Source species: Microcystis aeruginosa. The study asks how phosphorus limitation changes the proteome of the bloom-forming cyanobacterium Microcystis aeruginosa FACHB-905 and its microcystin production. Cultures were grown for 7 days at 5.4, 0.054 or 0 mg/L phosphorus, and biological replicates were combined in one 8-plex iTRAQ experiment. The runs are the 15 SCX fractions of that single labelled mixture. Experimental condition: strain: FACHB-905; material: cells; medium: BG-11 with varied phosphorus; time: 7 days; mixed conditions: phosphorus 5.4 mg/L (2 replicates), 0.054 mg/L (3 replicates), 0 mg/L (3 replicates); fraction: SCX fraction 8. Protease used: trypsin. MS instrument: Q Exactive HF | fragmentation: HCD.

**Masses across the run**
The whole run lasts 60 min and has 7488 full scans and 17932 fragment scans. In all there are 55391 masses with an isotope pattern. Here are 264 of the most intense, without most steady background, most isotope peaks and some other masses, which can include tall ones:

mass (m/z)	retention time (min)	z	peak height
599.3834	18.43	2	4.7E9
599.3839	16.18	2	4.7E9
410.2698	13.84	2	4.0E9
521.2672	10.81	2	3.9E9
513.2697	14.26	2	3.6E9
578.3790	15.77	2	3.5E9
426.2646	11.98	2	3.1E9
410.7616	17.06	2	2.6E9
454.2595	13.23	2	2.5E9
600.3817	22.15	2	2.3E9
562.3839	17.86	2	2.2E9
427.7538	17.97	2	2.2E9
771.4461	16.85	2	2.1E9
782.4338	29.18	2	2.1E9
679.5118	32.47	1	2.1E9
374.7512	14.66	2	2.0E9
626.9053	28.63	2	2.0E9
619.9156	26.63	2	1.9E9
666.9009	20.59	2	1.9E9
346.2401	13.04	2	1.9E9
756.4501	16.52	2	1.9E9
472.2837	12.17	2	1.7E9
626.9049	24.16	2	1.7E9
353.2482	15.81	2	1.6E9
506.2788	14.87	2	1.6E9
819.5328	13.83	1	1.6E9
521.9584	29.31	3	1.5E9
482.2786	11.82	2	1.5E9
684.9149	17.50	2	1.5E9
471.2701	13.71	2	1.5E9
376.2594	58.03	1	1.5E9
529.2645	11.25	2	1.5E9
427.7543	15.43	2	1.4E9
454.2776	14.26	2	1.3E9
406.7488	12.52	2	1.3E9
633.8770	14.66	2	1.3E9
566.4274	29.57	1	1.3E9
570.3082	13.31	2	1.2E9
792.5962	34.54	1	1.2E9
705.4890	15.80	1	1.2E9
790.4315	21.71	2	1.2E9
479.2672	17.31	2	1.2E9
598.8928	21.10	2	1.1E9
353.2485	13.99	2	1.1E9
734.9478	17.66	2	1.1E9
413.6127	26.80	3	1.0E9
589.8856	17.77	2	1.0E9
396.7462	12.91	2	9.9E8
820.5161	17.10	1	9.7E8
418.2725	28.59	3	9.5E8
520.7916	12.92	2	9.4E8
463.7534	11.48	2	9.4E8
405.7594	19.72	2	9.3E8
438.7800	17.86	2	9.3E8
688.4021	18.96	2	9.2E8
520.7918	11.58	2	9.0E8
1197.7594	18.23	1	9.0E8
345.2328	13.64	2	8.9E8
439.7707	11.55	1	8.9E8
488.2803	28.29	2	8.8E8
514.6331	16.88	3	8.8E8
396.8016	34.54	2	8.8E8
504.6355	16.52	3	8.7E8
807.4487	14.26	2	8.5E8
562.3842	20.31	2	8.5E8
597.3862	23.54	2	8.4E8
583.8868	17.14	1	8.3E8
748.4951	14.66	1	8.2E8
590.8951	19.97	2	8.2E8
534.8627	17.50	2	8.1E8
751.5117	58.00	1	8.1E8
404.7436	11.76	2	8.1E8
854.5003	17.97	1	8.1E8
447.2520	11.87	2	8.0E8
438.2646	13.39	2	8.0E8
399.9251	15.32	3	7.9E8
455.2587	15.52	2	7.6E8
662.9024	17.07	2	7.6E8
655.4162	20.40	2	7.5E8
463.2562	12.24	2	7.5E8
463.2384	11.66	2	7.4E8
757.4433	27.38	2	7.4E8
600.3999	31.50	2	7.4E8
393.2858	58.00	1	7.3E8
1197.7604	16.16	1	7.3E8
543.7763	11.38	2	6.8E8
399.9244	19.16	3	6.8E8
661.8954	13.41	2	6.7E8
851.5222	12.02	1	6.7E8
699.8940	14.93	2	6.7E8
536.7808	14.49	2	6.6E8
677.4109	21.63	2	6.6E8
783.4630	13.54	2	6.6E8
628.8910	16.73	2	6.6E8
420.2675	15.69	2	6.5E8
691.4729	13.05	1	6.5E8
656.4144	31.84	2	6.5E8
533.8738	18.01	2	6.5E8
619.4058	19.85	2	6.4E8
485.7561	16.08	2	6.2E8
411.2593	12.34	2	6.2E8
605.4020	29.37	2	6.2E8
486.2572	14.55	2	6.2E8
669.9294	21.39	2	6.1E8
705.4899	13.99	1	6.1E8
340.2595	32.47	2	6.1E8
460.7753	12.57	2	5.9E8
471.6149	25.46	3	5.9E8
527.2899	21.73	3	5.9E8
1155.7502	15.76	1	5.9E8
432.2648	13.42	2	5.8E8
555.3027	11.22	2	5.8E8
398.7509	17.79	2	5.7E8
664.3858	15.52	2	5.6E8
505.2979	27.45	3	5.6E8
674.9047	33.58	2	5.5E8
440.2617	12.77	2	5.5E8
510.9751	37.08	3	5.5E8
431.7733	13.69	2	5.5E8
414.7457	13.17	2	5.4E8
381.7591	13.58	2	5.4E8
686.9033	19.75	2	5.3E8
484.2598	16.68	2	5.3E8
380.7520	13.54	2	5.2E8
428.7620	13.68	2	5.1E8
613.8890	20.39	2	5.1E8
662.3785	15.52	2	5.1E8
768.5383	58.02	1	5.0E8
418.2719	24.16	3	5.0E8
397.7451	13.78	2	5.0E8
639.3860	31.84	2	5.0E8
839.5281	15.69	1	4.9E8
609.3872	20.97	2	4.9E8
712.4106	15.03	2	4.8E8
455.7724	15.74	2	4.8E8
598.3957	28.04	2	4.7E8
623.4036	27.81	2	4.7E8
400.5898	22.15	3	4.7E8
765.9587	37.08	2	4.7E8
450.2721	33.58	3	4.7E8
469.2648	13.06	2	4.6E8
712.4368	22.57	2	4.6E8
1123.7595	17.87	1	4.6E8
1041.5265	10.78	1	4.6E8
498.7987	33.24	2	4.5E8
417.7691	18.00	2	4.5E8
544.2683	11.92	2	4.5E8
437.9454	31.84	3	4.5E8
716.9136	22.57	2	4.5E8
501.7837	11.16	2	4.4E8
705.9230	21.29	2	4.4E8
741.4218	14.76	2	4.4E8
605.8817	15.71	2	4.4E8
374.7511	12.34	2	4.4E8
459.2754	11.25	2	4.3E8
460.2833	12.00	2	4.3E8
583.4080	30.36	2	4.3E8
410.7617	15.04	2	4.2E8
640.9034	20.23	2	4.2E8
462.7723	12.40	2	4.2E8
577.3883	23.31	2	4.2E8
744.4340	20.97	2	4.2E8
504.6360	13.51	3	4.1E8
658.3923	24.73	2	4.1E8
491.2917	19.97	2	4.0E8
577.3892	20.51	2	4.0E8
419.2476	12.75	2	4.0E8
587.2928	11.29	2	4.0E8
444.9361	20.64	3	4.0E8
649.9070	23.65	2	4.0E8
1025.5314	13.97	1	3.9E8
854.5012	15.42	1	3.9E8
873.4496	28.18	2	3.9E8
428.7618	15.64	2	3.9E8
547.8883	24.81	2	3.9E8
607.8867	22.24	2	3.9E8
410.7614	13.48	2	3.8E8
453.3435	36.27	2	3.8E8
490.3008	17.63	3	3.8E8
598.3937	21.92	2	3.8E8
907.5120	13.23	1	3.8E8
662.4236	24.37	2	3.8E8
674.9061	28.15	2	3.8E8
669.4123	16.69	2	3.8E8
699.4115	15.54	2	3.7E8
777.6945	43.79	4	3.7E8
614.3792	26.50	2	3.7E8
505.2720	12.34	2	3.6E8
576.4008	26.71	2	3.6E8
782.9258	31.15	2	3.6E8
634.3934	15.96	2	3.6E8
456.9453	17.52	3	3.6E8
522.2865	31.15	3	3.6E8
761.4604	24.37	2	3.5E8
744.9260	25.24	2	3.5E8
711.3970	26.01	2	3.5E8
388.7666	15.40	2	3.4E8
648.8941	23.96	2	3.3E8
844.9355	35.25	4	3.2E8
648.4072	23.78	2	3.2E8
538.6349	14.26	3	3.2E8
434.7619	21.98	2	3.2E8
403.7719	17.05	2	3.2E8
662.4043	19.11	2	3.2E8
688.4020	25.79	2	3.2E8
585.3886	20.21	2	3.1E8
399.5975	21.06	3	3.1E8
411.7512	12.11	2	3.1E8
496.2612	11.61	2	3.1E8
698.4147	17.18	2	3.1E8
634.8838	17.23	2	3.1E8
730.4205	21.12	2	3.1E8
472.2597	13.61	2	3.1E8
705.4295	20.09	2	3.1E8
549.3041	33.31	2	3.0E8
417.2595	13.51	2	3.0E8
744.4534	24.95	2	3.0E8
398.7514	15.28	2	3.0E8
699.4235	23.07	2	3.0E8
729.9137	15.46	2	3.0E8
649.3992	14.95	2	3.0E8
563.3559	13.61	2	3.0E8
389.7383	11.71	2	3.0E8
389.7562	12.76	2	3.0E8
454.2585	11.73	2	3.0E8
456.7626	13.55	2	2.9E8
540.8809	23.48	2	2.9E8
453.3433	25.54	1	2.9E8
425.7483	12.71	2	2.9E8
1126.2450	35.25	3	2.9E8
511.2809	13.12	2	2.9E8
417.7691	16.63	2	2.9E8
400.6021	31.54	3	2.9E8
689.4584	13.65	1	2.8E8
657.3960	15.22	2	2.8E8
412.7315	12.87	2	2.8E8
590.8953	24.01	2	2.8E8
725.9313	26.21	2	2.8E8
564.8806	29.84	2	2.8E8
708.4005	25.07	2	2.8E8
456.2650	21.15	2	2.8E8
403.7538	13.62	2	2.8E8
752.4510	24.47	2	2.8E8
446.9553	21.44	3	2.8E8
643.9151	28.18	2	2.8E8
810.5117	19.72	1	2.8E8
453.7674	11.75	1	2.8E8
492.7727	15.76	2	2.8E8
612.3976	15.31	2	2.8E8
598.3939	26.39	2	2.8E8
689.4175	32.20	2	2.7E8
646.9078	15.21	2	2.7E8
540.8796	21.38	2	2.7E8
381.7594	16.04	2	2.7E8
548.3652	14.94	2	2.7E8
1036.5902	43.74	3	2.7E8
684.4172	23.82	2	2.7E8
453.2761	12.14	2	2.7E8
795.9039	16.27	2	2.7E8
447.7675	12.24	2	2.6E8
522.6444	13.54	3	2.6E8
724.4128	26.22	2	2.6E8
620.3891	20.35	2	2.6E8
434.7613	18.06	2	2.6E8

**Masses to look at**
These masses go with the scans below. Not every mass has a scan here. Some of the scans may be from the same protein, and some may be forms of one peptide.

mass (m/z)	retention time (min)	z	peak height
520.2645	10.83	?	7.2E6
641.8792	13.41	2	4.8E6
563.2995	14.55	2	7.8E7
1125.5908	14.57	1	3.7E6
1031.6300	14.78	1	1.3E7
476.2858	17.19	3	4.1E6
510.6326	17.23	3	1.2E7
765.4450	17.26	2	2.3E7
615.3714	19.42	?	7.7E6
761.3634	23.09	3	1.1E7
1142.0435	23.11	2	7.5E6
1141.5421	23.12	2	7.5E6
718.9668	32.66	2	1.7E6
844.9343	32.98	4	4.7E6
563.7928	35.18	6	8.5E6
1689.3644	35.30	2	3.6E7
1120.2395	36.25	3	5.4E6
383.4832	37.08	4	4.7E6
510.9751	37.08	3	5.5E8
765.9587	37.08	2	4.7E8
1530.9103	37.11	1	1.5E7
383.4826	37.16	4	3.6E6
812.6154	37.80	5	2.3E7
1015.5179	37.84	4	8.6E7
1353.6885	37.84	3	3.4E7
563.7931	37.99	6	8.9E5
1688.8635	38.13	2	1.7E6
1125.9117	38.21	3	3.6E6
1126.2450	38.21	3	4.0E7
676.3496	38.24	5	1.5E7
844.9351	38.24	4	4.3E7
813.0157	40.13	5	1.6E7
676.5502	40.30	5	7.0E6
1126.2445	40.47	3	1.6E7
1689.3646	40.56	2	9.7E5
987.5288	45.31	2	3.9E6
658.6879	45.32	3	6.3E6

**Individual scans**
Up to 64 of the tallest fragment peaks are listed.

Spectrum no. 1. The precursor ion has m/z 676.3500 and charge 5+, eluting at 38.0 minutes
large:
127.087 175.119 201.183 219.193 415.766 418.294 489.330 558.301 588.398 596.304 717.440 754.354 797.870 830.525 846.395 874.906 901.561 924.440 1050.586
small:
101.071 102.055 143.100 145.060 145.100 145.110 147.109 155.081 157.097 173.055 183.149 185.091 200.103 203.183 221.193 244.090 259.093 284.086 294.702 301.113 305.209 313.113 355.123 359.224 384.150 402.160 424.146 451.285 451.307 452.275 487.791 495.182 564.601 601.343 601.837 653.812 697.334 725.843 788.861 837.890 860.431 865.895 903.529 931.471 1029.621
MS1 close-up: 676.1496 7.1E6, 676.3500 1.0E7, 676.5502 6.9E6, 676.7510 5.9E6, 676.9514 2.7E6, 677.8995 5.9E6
Annotation: 175.119 is y1, 558.301 is y5, 596.304 is y10++, 653.812 is y11++, 697.334 is y12++, 725.843 is y13++, 754.354 is y14++, 797.870 is y15++, 846.395 is y16++, 564.601 is y16+++, 874.906 is y17++, 924.440 is y18++, 418.294 is b1, 489.330 is b2, 588.398 is b3, 717.440 is b4, 830.525 is b5, 901.561 is b6, 1029.621 is b7, 860.431 is y7-NH3, 931.471 is y8-NH3, 788.861 is y15-H2O++, 837.890 is y16-NH3++, 865.895 is y17-H2O++, 127.087 is internal GP-CO, 145.060 is internal SG, 155.081 is internal GP, 157.097 is internal VG, 173.055 is internal N[Deamidated]G, 185.091 is internal PS, 200.103 is internal AQ, 301.113 is internal QN[Deamidated]G, 101.071 is imm(Q), 102.055 is imm(E), 305.209 is tag ion
Peptide candidates:
1. [iTRAQ8plex]-LAVELAQN[Deamidated]GASAVVGPSGGSDGWAYRPSAQR via the M+1 peak, probability 70%
2. [iTRAQ8plex]-LAVELAQNGASAVVGPSGGSDGWAYRPSAQR via the M+2 peak, probability 20%
Protein: Phycobilisome rod linker polypeptide (cpcC1, B0JHB8)

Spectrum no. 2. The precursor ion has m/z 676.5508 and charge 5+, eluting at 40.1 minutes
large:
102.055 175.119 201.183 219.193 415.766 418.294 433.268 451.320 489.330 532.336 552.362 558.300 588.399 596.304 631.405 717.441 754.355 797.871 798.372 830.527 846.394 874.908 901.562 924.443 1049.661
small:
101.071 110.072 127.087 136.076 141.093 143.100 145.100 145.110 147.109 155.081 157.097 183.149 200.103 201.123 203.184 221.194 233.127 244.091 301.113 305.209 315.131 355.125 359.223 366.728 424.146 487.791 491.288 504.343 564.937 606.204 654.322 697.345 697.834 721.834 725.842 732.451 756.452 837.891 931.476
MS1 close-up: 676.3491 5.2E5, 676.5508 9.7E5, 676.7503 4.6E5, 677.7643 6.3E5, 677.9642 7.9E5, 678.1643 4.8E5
Annotation: 175.119 is y1, 558.300 is y5, 596.304 is y10++, 725.842 is y13++, 754.355 is y14++, 797.871 is y15++, 846.394 is y16++, 874.908 is y17++, 924.443 is y18++, 418.294 is b1, 489.330 is b2, 588.399 is b3, 717.441 is b4, 830.527 is b5, 901.562 is b6, 931.476 is y8-NH3, 837.891 is y16-NH3++, 127.087 is internal GP-CO, 155.081 is internal GP, 157.097 is internal VG, 200.103 is internal AQ, 244.091 is internal QN[Deamidated], 301.113 is internal QN[Deamidated]G, 315.131 is internal AQN[Deamidated], 101.071 is imm(Q), 102.055 is imm(E), 136.076 is imm(Y), 305.209 is tag ion, 798.372 is y15++ 13C
Peptide candidates:
1. [iTRAQ8plex]-LAVELAQN[Deamidated]GASAVVGPSGGSDGWAYRPSAQR via the M+2 peak, probability 65%
2. [iTRAQ8plex]-LAVELAQNGASAVVGPSGGSDGWAYRPSAQR via the M+3 peak, probability 20%
Protein: Phycobilisome rod linker polypeptide (cpcC1, B0JHB8)

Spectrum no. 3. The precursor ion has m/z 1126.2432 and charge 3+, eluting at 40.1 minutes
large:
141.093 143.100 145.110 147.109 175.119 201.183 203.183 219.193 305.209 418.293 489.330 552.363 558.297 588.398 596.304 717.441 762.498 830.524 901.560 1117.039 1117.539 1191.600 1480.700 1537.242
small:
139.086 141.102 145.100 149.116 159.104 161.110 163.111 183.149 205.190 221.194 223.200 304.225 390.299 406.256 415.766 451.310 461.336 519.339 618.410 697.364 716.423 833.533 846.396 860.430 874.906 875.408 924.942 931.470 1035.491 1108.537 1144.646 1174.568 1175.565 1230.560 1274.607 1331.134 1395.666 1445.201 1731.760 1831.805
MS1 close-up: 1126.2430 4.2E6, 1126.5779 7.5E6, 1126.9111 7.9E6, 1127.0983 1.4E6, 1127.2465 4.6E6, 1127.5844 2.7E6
Annotation: 175.119 is y1, 558.297 is y5, 1191.600 is y10, 596.304 is y10++, 846.396 is y16++, 874.906 is y17++, 1117.039 is y23++, 1174.568 is y24++, 418.293 is b1, 489.330 is b2, 588.398 is b3, 717.441 is b4, 830.524 is b5, 901.560 is b6, 1144.646 is b8, 697.364 is y6-NH3, 860.430 is y7-NH3, 931.470 is y8-NH3, 1117.539 is y9-NH3, 1731.760 is y17-NH3, 1108.537 is y23-NH3++, 390.299 is a1, 461.336 is a2, 305.209 is tag ion, 875.408 is y17++ 13C
Peptide candidates:
1. [iTRAQ8plex]-LAVELAQN[Deamidated]GASAVVGPSGGSDGWAYRPSAQR, probability 70%
2. [iTRAQ8plex]-LAVELAQ[Deamidated]NGASAVVGPSGGSDGWAYRPSAQR, probability 15%
Protein: Phycobilisome rod linker polypeptide (cpcC1, B0JHB8)

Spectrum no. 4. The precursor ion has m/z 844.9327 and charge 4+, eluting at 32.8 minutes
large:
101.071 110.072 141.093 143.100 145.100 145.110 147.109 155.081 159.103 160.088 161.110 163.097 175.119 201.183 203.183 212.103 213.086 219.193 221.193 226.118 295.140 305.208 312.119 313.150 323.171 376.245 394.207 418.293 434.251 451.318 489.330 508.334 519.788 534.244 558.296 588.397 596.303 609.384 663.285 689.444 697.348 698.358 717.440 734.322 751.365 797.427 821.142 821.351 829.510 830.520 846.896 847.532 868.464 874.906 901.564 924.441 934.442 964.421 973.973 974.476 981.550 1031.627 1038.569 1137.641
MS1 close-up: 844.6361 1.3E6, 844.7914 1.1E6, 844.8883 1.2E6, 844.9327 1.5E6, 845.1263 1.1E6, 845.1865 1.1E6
Annotation: 175.119 is y1, 558.296 is y5, 596.303 is y10++, 874.906 is y17++, 924.441 is y18++, 973.973 is y19++, 418.293 is b1, 489.330 is b2, 588.397 is b3, 717.440 is b4, 830.520 is b5, 901.564 is b6, 689.444 is a4, 101.071 is imm(Q), 974.476 is y19++ 13C
Peptide candidates:
1. [iTRAQ8plex]-LAVELAQN[Deamidated]GASAVVGPSGGSDGWAYRPSAQR, probability 80%
2. [iTRAQ8plex]-LAVELAQNGASAVVGPSGGSDGWAYRPSAQR via the M+1 peak, probability 5%
Protein: Phycobilisome rod linker polypeptide (cpcC1, B0JHB8)

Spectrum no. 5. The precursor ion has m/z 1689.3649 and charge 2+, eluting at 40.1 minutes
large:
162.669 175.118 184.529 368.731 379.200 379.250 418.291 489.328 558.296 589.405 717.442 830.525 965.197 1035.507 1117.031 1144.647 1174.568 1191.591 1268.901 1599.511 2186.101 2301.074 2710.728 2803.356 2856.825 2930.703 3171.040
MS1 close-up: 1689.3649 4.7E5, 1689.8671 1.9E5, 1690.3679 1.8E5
Annotation: 175.118 is y1, 558.296 is y5, 1191.591 is y10, 1117.031 is y23++, 1174.568 is y24++, 418.291 is b1, 489.328 is b2, 717.442 is b4, 830.525 is b5, 1144.647 is b8, 2186.101 is b21
Peptide candidates:
1. [iTRAQ8plex]-LAVELAQN[Deamidated]GASAVVGPSGGSDGWAYRPSAQR via the M+1 peak, probability 90%
Protein: Phycobilisome rod linker polypeptide (cpcC1, B0JHB8)

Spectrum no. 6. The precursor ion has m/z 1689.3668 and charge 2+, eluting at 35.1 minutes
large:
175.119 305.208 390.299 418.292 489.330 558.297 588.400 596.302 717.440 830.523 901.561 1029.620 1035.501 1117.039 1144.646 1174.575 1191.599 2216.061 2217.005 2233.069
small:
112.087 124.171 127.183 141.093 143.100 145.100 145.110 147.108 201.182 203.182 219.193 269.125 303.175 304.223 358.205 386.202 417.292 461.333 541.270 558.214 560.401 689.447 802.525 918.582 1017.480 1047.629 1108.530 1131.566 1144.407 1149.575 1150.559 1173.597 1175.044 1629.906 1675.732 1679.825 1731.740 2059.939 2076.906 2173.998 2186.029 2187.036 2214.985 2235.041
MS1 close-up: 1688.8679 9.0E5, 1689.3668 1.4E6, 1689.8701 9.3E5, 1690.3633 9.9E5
Annotation: 175.119 is y1, 303.175 is y2, 558.297 is y5, 1191.599 is y10, 2233.069 is y23, 1117.039 is y23++, 418.292 is b1, 489.330 is b2, 588.400 is b3, 717.440 is b4, 830.523 is b5, 901.561 is b6, 1029.620 is b7, 1144.646 is b8, 541.270 is y5-NH3, 1173.597 is y10-H2O, 2216.061 is y23-NH3, 1108.530 is y23-NH3++, 390.299 is a1, 461.333 is a2, 560.401 is a3, 689.447 is a4, 802.525 is a5, 112.087 is imm(R-NH3)
Peptide candidates:
1. [iTRAQ8plex]-LAVELAQN[Deamidated]GASAVVGPSGGSDGWAYRPSAQR via the M+1 peak, probability 90%
Protein: Phycobilisome rod linker polypeptide (cpcC1, B0JHB8)

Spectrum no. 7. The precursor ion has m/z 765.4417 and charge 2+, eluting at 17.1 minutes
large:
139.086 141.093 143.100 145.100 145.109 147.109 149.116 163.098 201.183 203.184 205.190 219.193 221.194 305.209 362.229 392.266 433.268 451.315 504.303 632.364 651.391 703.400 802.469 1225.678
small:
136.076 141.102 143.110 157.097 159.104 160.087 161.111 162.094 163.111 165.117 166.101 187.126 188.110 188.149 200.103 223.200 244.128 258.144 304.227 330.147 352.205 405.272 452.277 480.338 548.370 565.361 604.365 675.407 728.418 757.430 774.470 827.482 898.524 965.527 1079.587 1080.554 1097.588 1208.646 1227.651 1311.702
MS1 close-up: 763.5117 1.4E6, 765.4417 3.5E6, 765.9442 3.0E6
Annotation: 451.315 is y1, 565.361 is y2, 728.418 is y3, 827.482 is y4, 898.524 is y5, 362.229 is b1, 433.268 is b2, 504.303 is b3, 632.364 is b4, 703.400 is b5, 802.469 is b6, 965.527 is b7, 1079.587 is b8, 405.272 is a2, 604.365 is a4, 675.407 is a5, 774.470 is a6, 136.076 is imm(Y), 305.209 is tag ion
Peptide candidates:
1. [iTRAQ8plex]-GAAQAVYNK[iTRAQ8plex], probability 99%
Protein: Phycocyanin alpha subunit (cpcA1, B0JHB6)

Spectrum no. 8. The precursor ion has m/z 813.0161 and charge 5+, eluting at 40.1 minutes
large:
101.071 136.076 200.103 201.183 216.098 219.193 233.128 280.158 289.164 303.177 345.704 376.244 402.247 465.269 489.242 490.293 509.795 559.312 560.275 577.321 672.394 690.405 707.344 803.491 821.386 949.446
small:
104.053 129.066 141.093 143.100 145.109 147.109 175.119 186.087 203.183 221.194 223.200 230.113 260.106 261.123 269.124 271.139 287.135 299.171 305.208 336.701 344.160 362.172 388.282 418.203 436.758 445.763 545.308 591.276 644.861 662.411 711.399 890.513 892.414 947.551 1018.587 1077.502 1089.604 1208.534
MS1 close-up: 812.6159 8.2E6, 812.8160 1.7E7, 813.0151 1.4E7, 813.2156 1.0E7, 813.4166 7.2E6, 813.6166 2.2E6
Annotation: 175.119 is y1, 303.177 is y2, 418.203 is y3, 489.242 is y4, 560.275 is y5, 707.344 is y6, 821.386 is y7, 892.414 is y8, 949.446 is y9, 1077.502 is y10, 1208.534 is y11, 376.244 is b1, 490.293 is b2, 577.321 is b3, 690.405 is b4, 803.491 is b5, 890.513 is b6, 947.551 is b7, 1018.587 is b8, 1089.604 is b9, 559.312 is b3-H2O, 672.394 is b4-H2O, 662.411 is a4, 129.066 is internal GA, 186.087 is internal QG, 200.103 is internal AQ, 216.098 is internal SGA, 230.113 is internal TQ, 233.128 is internal YP-CO, 260.106 is internal QM, 261.123 is internal YP, 271.139 is internal AAQ, 287.135 is internal SGAA, 299.171 is internal QAV, 344.160 is internal PYT-H2O, 362.172 is internal PYT, 591.276 is internal PYTTQ, 101.071 is imm(Q), 104.053 is imm(M), 136.076 is imm(Y)
Peptide candidates:
1. [iTRAQ8plex]-ANSLISGAAQAVYNK[iTRAQ8plex]YPYTTQMQGANFAADQR via the M+3 peak, probability 60%
2. [iTRAQ8plex]-ANSLISGAAQAVYN[Deamidated]K[iTRAQ8plex]YPYTTQMQGANFAADQR via the M+2 peak, probability 30%
3. [iTRAQ8plex]-ANSLISGAAQAVYNK[iTRAQ8plex]YPYTTQ[Deamidated]MQGANFAADQR via the M+2 peak, probability 5%
Protein: Phycocyanin alpha subunit (cpcA1, B0JHB6)

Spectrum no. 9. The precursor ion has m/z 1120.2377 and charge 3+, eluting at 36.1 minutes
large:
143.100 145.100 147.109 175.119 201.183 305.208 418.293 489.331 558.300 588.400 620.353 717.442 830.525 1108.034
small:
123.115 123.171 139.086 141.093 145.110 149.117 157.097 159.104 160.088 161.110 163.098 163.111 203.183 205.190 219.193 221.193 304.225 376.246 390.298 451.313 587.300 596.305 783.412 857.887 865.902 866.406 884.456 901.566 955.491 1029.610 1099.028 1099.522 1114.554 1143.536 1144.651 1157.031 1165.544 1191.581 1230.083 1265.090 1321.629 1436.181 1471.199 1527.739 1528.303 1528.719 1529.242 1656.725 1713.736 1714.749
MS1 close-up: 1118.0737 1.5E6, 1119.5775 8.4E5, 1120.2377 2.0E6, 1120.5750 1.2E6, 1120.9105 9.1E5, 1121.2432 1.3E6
Annotation: -
Peptide candidates: unassigned

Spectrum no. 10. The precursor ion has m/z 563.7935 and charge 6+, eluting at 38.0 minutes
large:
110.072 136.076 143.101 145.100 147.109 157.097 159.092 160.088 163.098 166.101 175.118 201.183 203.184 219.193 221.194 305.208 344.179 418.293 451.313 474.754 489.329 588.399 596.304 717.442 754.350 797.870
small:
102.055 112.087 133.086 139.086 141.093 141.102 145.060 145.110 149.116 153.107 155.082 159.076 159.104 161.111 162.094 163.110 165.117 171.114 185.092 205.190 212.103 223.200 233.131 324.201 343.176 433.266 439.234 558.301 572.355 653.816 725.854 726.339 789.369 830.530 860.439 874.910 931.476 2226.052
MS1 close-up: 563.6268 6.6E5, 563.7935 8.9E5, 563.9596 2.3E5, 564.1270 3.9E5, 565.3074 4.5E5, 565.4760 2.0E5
Annotation: 175.118 is y1, 558.301 is y5, 439.234 is y7++, 474.754 is y8++, 596.304 is y10++, 653.816 is y11++, 754.350 is y14++, 797.870 is y15++, 874.910 is y17++, 418.293 is b1, 489.329 is b2, 588.399 is b3, 717.442 is b4, 830.530 is b5, 860.439 is y7-NH3, 931.476 is y8-NH3, 102.055 is imm(E), 112.087 is imm(R-NH3), 136.076 is imm(Y), 159.092 is imm(W)
Peptide candidates:
1. [iTRAQ8plex]-LAVELAQN[Deamidated]GASAVVGPSGGSDGWAYRPSAQR via the M+1 peak, probability 55%
2. [iTRAQ8plex]-LAVELAQNGASAVVGPSGGSDGWAYRPSAQR via the M+2 peak, probability 30%
Protein: Phycobilisome rod linker polypeptide (cpcC1, B0JHB8)

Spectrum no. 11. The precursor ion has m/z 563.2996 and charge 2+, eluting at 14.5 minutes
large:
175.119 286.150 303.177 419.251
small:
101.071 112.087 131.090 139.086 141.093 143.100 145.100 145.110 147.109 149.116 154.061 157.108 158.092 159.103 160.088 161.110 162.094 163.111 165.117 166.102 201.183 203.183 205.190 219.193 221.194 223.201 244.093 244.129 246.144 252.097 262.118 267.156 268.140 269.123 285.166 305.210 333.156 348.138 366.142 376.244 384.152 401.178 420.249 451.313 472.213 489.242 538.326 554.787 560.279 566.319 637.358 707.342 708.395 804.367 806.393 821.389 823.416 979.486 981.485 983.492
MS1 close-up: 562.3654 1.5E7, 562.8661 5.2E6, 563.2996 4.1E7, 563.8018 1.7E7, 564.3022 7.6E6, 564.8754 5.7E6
Annotation: 175.119 is y1, 303.177 is y2, 489.242 is y4, 560.279 is y5, 707.342 is y6, 419.251 is b1, 566.319 is b2, 637.358 is b3, 708.395 is b4, 823.416 is b5, 157.108 is y1-H2O, 158.092 is y1-NH3, 285.166 is y2-H2O, 286.150 is y2-NH3, 401.178 is y3-NH3, 472.213 is y4-NH3, 806.393 is b5-NH3, 538.326 is a2, 554.787 is prec-NH3++, 244.093 is internal DQ, 101.071 is imm(Q), 112.087 is imm(R-NH3), 305.210 is tag ion
Peptide candidates:
1. [iTRAQ8plex]-NFAADQR, probability 99%
Protein: Phycocyanin alpha subunit (cpcA1, B0JHB6)

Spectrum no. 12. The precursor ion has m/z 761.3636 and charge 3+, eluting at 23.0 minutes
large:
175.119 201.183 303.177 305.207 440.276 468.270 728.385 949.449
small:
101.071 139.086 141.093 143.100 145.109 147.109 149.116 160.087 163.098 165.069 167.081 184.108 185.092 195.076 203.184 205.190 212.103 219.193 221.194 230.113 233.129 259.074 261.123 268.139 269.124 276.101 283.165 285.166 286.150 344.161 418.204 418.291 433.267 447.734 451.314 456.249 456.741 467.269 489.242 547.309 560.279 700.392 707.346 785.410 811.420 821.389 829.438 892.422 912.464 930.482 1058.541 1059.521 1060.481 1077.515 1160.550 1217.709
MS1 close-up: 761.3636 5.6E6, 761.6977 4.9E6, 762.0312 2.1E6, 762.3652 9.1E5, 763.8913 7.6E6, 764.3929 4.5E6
Relative to scan 11, this peptide measures about 1156.48 Da heavier. The peaks in common include that scan's y1, y2, y4, y5 and y6.
Annotation: 175.119 is y1, 303.177 is y2, 418.204 is y3, 489.242 is y4, 560.279 is y5, 707.346 is y6, 821.389 is y7, 892.422 is y8, 949.449 is y9, 1077.515 is y10, 468.270 is b1, 728.385 is b3, 829.438 is b4, 930.482 is b5, 1058.541 is b6, 285.166 is y2-H2O, 286.150 is y2-NH3, 1060.481 is y10-NH3, 1160.550 is y11-CH4SO, 547.309 is b2-H2O, 811.420 is b4-H2O, 912.464 is b5-H2O, 440.276 is a1, 700.392 is a3, 212.103 is internal TQ-H2O, 230.113 is internal TQ, 233.129 is internal PY-CO, 261.123 is internal PY, 276.101 is internal QM[Oxidation], 101.071 is imm(Q)
Peptide candidates:
1. [iTRAQ8plex]-YPYTTQM[Oxidation]QGANFAADQR, probability 99%
Protein: Phycocyanin alpha subunit (cpcA1, B0JHB6)

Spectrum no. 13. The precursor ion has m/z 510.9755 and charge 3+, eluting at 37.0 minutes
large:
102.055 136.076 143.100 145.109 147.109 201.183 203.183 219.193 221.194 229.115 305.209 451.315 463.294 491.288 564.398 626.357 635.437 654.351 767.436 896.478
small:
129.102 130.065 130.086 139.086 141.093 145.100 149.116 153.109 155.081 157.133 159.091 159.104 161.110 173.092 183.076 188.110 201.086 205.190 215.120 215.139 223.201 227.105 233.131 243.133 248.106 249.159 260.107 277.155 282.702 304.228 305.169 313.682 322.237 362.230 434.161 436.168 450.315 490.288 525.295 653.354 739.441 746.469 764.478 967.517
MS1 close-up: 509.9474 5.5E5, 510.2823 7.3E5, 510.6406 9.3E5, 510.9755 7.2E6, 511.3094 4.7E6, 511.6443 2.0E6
Annotation: 451.315 is y1, 564.398 is y2, 282.702 is y2++, 635.437 is y3, 764.478 is y4, 491.288 is b1, 654.351 is b2, 767.436 is b3, 896.478 is b4, 967.517 is b5, 746.469 is y4-H2O, 463.294 is a1, 626.357 is a2, 739.441 is a3, 173.092 is internal EA-CO, 183.076 is internal EA-H2O, 201.086 is internal EA, 215.139 is internal IE-CO, 243.133 is internal IE, 249.159 is internal YI-CO, 277.155 is internal YI, 102.055 is imm(E), 136.076 is imm(Y), 159.091 is imm(W), 305.209 is tag ion
Peptide candidates:
1. [iTRAQ8plex]-WYIEALK[iTRAQ8plex], probability 99%
Protein: Phycocyanin alpha subunit (cpcA1, B0JHB6)

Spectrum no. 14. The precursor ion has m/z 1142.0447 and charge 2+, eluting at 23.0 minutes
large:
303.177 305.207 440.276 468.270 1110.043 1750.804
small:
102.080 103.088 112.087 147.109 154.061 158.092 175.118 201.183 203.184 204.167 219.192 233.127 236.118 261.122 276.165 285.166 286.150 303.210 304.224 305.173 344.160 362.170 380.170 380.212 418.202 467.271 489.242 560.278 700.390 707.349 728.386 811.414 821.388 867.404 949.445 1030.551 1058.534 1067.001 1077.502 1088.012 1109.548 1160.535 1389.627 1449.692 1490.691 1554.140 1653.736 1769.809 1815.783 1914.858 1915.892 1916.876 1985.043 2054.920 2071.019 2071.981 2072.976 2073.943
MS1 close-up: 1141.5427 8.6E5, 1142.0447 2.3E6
Annotation: 175.118 is y1, 303.177 is y2, 418.202 is y3, 489.242 is y4, 560.278 is y5, 707.349 is y6, 821.388 is y7, 949.445 is y9, 1077.502 is y10, 468.270 is b1, 728.386 is b3, 1058.534 is b6, 158.092 is y1-NH3, 285.166 is y2-H2O, 286.150 is y2-NH3, 1160.535 is y11-CH4SO, 1490.691 is y14-CH4SO, 1750.804 is y16-CH4SO, 811.414 is b4-H2O, 440.276 is a1, 700.390 is a3, 1030.551 is a6, 1109.548 is prec-CH4SO++, 233.127 is internal PY-CO, 261.122 is internal PY, 344.160 is internal PYT-H2O, 362.170 is internal PYT, 112.087 is imm(R-NH3), 1110.043 is prec-CH4SO++ 13C
Peptide candidates:
1. [iTRAQ8plex]-YPYTTQM[Oxidation]QGANFAADQR via the M+1 peak, probability 98%
Protein: Phycocyanin alpha subunit (cpcA1, B0JHB6)

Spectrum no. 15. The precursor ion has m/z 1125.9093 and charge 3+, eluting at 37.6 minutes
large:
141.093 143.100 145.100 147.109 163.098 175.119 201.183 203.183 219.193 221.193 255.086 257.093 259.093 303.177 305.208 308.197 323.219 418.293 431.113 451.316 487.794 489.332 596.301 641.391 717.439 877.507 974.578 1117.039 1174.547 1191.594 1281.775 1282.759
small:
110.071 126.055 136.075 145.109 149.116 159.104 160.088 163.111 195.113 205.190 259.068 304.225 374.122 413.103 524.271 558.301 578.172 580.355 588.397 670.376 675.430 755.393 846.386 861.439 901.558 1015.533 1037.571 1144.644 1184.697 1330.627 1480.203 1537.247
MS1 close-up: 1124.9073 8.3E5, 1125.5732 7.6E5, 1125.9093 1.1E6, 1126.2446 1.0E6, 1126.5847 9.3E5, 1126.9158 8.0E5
Annotation: 175.119 is y1, 303.177 is y2, 558.301 is y5, 1191.594 is y10, 596.301 is y10++, 846.386 is y16++, 1117.039 is y23++, 418.293 is b1, 489.332 is b2, 588.397 is b3, 717.439 is b4, 901.558 is b6, 1174.547 is y10-NH3, 136.075 is imm(Y), 305.208 is tag ion
Peptide candidates:
1. [iTRAQ8plex]-LAVELAQNGASAVVGPSGGSDGWAYRPSAQR, probability 90%
Protein: Phycobilisome rod linker polypeptide (cpcC1, B0JHB8)

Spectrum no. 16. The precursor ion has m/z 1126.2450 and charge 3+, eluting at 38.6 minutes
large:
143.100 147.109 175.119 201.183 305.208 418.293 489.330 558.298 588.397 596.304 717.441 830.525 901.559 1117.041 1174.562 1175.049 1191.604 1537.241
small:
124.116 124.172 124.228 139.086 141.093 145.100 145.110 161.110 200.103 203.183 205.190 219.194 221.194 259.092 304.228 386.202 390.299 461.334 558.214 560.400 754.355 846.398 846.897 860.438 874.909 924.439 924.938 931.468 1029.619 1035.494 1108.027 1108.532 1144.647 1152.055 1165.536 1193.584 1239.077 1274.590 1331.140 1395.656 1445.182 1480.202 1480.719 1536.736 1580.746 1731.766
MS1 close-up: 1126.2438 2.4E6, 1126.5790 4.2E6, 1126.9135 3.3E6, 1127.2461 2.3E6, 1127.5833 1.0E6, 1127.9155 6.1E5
Relative to scan 15, the neutral mass is about 1.01 Da heavier. The peaks in common include that scan's b4, b6, y1, y5, y10, y10++, y16++ and y23++.
Annotation: 175.119 is y1, 558.298 is y5, 1191.604 is y10, 596.304 is y10++, 754.355 is y14++, 846.398 is y16++, 874.909 is y17++, 924.439 is y18++, 1117.041 is y23++, 1174.562 is y24++, 1480.202 is y30++, 418.293 is b1, 489.330 is b2, 588.397 is b3, 717.441 is b4, 830.525 is b5, 901.559 is b6, 1029.619 is b7, 1144.647 is b8, 860.438 is y7-NH3, 931.468 is y8-NH3, 1731.766 is y17-NH3, 1108.027 is y23-H2O++, 1108.532 is y23-NH3++, 1165.536 is y24-H2O++, 390.299 is a1, 461.334 is a2, 560.400 is a3, 200.103 is internal AQ, 846.897 is y16++ 13C, 924.938 is y18++ 13C
Peptide candidates:
1. [iTRAQ8plex]-LAVELAQN[Deamidated]GASAVVGPSGGSDGWAYRPSAQR, probability 98%
Protein: Phycobilisome rod linker polypeptide (cpcC1, B0JHB8)

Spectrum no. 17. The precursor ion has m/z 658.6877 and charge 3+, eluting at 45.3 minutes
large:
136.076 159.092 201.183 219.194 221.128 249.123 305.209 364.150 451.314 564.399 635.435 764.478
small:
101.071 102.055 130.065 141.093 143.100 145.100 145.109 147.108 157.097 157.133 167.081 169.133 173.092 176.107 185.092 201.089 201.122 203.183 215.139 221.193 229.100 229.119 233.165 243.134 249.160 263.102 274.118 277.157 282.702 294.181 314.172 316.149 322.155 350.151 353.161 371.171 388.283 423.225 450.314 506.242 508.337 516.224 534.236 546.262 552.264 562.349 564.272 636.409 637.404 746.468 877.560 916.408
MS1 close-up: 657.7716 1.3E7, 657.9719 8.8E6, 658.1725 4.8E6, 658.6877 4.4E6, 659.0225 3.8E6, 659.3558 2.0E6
Compared with scan 13, the neutral mass is about 443.14 Da heavier. Recurring here: that scan's y1, y2, y2++, y3 and y4.
Annotation: 451.314 is y1, 564.399 is y2, 282.702 is y2++, 635.435 is y3, 764.478 is y4, 877.560 is y5, 249.123 is b2, 364.150 is b3, 746.468 is y4-H2O, 916.408 is b8-H2O, 221.128 is a2, 157.097 is internal SP-CO, 167.081 is internal SP-H2O, 185.092 is internal SP, 201.122 is internal LS, 215.139 is internal IE-CO, 243.134 is internal IE, 263.102 is internal FD, 274.118 is internal SW, 316.149 is internal DLS, 322.155 is internal WY-CO, 350.151 is internal WY, 353.161 is internal PSW-H2O, 371.171 is internal PSW, 102.055 is imm(E), 136.076 is imm(Y), 159.092 is imm(W), 305.209 is tag ion
Peptide candidates:
1. TFDLSPSWYIEALK[iTRAQ8plex], probability 99%
Protein: Phycocyanin alpha subunit (cpcA1, B0JHB6)

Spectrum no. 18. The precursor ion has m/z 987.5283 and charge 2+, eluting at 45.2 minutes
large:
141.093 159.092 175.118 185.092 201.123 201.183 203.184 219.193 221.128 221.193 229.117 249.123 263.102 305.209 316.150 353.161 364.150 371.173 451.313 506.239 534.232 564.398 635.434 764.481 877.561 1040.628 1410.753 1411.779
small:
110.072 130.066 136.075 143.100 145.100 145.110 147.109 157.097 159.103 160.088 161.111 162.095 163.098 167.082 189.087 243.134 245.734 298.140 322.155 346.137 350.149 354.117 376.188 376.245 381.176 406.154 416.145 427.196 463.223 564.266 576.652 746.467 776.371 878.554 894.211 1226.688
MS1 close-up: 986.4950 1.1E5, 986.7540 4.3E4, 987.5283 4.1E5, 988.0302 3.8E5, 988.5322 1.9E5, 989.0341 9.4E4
Same neutral mass as scan 17, in a different charge state and at about the same time. The peaks in common include that scan's b2, b3, y1, y2, y3, y4 and y5.
Annotation: 451.313 is y1, 564.398 is y2, 635.434 is y3, 764.481 is y4, 877.561 is y5, 1040.628 is y6, 1226.688 is y7, 249.123 is b2, 364.150 is b3, 564.266 is b5, 746.467 is y4-H2O, 346.137 is b3-H2O, 221.128 is a2, 157.097 is internal SP-CO, 167.082 is internal SP-H2O, 185.092 is internal SP, 201.123 is internal LS, 229.117 is internal DL, 243.134 is internal IE, 263.102 is internal FD, 298.140 is internal DLS-H2O, 316.150 is internal DLS, 322.155 is internal WY-CO, 350.149 is internal WY, 353.161 is internal PSW-H2O, 371.173 is internal PSW, 376.188 is internal FDL, 534.232 is internal PSWY, 136.075 is imm(Y), 159.092 is imm(W), 305.209 is tag ion
Peptide candidates:
1. TFDLSPSWYIEALK[iTRAQ8plex], probability 99%
Protein: Phycocyanin alpha subunit (cpcA1, B0JHB6)

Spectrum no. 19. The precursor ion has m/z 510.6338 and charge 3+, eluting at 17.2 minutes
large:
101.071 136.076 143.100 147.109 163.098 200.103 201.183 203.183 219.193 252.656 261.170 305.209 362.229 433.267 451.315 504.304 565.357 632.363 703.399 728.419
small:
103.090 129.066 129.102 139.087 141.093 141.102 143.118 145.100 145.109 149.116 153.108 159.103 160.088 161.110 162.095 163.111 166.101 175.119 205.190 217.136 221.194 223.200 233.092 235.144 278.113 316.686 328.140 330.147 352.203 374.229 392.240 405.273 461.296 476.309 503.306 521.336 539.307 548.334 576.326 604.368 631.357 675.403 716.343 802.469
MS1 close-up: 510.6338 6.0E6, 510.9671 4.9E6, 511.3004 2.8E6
Same neutral mass as scan 7, at another charge and at about the same time. Shared peaks include that scan's b2, b3, b4, b5, b6, y1, y2 and y3.
Annotation: 451.315 is y1, 565.357 is y2, 728.419 is y3, 362.229 is b1, 433.267 is b2, 504.304 is b3, 632.363 is b4, 703.399 is b5, 802.469 is b6, 548.334 is y2-NH3, 405.273 is a2, 476.309 is a3, 604.368 is a4, 675.403 is a5, 200.103 is internal AQ, 278.113 is internal YN, 101.071 is imm(Q), 136.076 is imm(Y), 305.209 is tag ion
Peptide candidates:
1. [iTRAQ8plex]-GAAQAVYNK[iTRAQ8plex], probability 99%
Protein: Phycocyanin alpha subunit (cpcA1, B0JHB6)

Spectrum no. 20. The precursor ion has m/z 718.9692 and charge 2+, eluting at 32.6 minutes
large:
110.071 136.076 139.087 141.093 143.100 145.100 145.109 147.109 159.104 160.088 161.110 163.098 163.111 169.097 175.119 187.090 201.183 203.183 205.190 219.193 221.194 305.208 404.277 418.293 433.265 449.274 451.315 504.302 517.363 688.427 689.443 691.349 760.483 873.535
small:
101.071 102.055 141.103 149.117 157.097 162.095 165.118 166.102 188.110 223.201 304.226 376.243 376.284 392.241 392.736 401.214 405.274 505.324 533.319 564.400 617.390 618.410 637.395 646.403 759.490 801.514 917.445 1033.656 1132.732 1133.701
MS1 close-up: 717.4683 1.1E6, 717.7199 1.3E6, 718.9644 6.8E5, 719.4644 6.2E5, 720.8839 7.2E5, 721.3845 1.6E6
Annotation: 451.315 is y1, 564.400 is y2, 1033.656 is y6, 404.277 is b1, 517.363 is b2, 646.403 is b3, 759.490 is b4, 873.535 is b5, 376.284 is a1, 618.410 is a3, 102.055 is imm(E)
Peptide candidates:
1. [iTRAQ8plex]-VIELNIK[iTRAQ8plex], probability 99%
Protein: Phycobilisome rod linker polypeptide (cpcC1, B0JHB8)

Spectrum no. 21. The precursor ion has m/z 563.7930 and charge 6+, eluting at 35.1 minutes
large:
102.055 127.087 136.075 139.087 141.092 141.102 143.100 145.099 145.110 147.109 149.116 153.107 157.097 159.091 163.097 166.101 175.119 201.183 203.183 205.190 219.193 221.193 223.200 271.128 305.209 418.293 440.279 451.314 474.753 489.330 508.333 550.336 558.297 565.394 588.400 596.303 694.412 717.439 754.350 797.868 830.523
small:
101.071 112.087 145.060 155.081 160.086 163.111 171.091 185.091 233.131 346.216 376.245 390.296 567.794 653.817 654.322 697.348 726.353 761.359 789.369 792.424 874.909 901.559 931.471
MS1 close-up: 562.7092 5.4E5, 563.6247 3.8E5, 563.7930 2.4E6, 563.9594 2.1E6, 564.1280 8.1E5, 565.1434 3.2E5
Annotation: 175.119 is y1, 558.297 is y5, 474.753 is y8++, 567.794 is y9++, 596.303 is y10++, 653.817 is y11++, 754.350 is y14++, 797.868 is y15++, 874.909 is y17++, 418.293 is b1, 489.330 is b2, 588.400 is b3, 717.439 is b4, 830.523 is b5, 901.559 is b6, 931.471 is y8-NH3, 789.369 is y15-NH3++, 390.296 is a1, 101.071 is imm(Q), 102.055 is imm(E), 112.087 is imm(R-NH3), 136.075 is imm(Y), 159.091 is imm(W), 305.209 is tag ion, 654.322 is y11++ 13C
Peptide candidates:
1. [iTRAQ8plex]-LAVELAQN[Deamidated]GASAVVGPSGGSDGWAYRPSAQR via the M+1 peak, probability 70%
2. [iTRAQ8plex]-LAVELAQNGASAVVGPSGGSDGWAYRPSAQR via the M+2 peak, probability 20%
Protein: Phycobilisome rod linker polypeptide (cpcC1, B0JHB8)

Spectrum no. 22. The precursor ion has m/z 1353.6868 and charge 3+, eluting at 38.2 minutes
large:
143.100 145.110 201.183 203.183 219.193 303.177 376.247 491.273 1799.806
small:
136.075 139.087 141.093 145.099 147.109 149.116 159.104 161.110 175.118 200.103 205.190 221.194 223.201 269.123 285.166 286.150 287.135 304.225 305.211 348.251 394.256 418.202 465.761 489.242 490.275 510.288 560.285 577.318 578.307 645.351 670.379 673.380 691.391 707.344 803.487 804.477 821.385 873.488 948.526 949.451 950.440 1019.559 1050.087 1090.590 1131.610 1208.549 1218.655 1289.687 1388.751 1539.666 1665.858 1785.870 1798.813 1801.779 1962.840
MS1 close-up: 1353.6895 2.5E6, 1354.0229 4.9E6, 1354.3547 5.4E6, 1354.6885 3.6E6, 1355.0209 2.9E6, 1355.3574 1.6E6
Against scan 11, this peptide measures about 2933.45 Da heavier. Recurring here: scan 11's y1, y2, y4, y5 and y6.
Annotation: 175.118 is y1, 303.177 is y2, 418.202 is y3, 489.242 is y4, 560.285 is y5, 707.344 is y6, 821.385 is y7, 949.451 is y9, 1208.549 is y11, 1798.813 is y16, 376.247 is b1, 491.273 is b2, 578.307 is b3, 691.391 is b4, 804.477 is b5, 948.526 is b7, 1019.559 is b8, 1090.590 is b9, 1218.655 is b10, 1289.687 is b11, 1388.751 is b12, 1665.858 is b14, 285.166 is y2-H2O, 286.150 is y2-NH3, 673.380 is b4-H2O, 873.488 is b6-H2O, 348.251 is a1, 200.103 is internal AQ, 287.135 is internal SGAA, 136.075 is imm(Y), 305.211 is tag ion, 1799.806 is y16 13C
Peptide candidates:
1. [iTRAQ8plex]-AN[Deamidated]SLISGAAQAVYNK[iTRAQ8plex]YPYTTQMQGANFAADQR, probability 99%
Protein: Phycocyanin alpha subunit (cpcA1, B0JHB6)

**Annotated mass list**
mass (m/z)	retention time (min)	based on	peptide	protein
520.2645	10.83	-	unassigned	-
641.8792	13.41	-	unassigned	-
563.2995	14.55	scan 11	[iTRAQ8plex]-NFAADQR	cpcA1
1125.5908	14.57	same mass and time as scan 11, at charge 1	[iTRAQ8plex]-NFAADQR	cpcA1
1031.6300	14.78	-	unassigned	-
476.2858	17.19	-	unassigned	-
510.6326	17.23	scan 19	[iTRAQ8plex]-GAAQAVYNK[iTRAQ8plex]	cpcA1
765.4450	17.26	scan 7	[iTRAQ8plex]-GAAQAVYNK[iTRAQ8plex]	cpcA1
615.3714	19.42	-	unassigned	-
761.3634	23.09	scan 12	[iTRAQ8plex]-YPYTTQM[Oxidation]QGANFAADQR	cpcA1
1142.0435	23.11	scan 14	[iTRAQ8plex]-YPYTTQM[Oxidation]QGANFAADQR via the M+1 peak	cpcA1
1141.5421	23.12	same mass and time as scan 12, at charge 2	[iTRAQ8plex]-YPYTTQM[Oxidation]QGANFAADQR	cpcA1
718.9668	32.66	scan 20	[iTRAQ8plex]-VIELNIK[iTRAQ8plex]	cpcC1
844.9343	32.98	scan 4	[iTRAQ8plex]-LAVELAQN[Deamidated]GASAVVGPSGGSDGWAYRPSAQR (uncertain)	cpcC1
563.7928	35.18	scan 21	[iTRAQ8plex]-LAVELAQN[Deamidated]GASAVVGPSGGSDGWAYRPSAQR via the M+1 peak (uncertain)	cpcC1
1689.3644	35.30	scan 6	[iTRAQ8plex]-LAVELAQN[Deamidated]GASAVVGPSGGSDGWAYRPSAQR via the M+1 peak	cpcC1
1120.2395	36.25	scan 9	unassigned	-
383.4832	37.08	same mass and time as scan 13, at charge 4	[iTRAQ8plex]-WYIEALK[iTRAQ8plex]	cpcA1
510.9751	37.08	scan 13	[iTRAQ8plex]-WYIEALK[iTRAQ8plex]	cpcA1
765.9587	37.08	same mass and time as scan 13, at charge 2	[iTRAQ8plex]-WYIEALK[iTRAQ8plex]	cpcA1
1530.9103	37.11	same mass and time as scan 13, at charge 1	[iTRAQ8plex]-WYIEALK[iTRAQ8plex]	cpcA1
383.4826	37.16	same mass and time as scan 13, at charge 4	[iTRAQ8plex]-WYIEALK[iTRAQ8plex]	cpcA1
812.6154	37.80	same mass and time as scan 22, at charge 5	[iTRAQ8plex]-AN[Deamidated]SLISGAAQAVYNK[iTRAQ8plex]YPYTTQMQGANFAADQR	cpcA1
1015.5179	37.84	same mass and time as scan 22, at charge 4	[iTRAQ8plex]-AN[Deamidated]SLISGAAQAVYNK[iTRAQ8plex]YPYTTQMQGANFAADQR	cpcA1
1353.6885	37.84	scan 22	[iTRAQ8plex]-AN[Deamidated]SLISGAAQAVYNK[iTRAQ8plex]YPYTTQMQGANFAADQR	cpcA1
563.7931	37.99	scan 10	[iTRAQ8plex]-LAVELAQN[Deamidated]GASAVVGPSGGSDGWAYRPSAQR via the M+1 peak (uncertain)	cpcC1
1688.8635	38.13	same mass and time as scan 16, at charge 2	[iTRAQ8plex]-LAVELAQN[Deamidated]GASAVVGPSGGSDGWAYRPSAQR	cpcC1
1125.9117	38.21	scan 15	[iTRAQ8plex]-LAVELAQNGASAVVGPSGGSDGWAYRPSAQR	cpcC1
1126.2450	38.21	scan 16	[iTRAQ8plex]-LAVELAQN[Deamidated]GASAVVGPSGGSDGWAYRPSAQR	cpcC1
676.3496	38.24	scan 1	[iTRAQ8plex]-LAVELAQN[Deamidated]GASAVVGPSGGSDGWAYRPSAQR via the M+1 peak (uncertain)	cpcC1
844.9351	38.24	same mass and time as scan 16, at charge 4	[iTRAQ8plex]-LAVELAQN[Deamidated]GASAVVGPSGGSDGWAYRPSAQR	cpcC1
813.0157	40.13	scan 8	[iTRAQ8plex]-ANSLISGAAQAVYNK[iTRAQ8plex]YPYTTQMQGANFAADQR via the M+3 peak (uncertain)	cpcA1
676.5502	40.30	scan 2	[iTRAQ8plex]-LAVELAQN[Deamidated]GASAVVGPSGGSDGWAYRPSAQR via the M+2 peak (uncertain)	cpcC1
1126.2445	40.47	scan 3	[iTRAQ8plex]-LAVELAQN[Deamidated]GASAVVGPSGGSDGWAYRPSAQR (site uncertain)	cpcC1
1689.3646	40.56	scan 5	[iTRAQ8plex]-LAVELAQN[Deamidated]GASAVVGPSGGSDGWAYRPSAQR via the M+1 peak	cpcC1
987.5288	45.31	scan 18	TFDLSPSWYIEALK[iTRAQ8plex]	cpcA1
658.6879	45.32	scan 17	TFDLSPSWYIEALK[iTRAQ8plex]	cpcA1

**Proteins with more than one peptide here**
- Scans 1, 2, 3, 4, 5, 6, 10, 15, 16, 20 and 21: 2 peptides of Phycobilisome rod linker polypeptide (cpcC1, B0JHB8). These scans cover residues 95-101 and 190-220 of its 292 residues.
- Scans 7, 8, 11, 12, 13, 14, 17, 18, 19 and 22: 6 peptides of Phycocyanin alpha subunit (cpcA1, B0JHB6). These scans cover residues 48-79 and 121-134 of its 162 residues.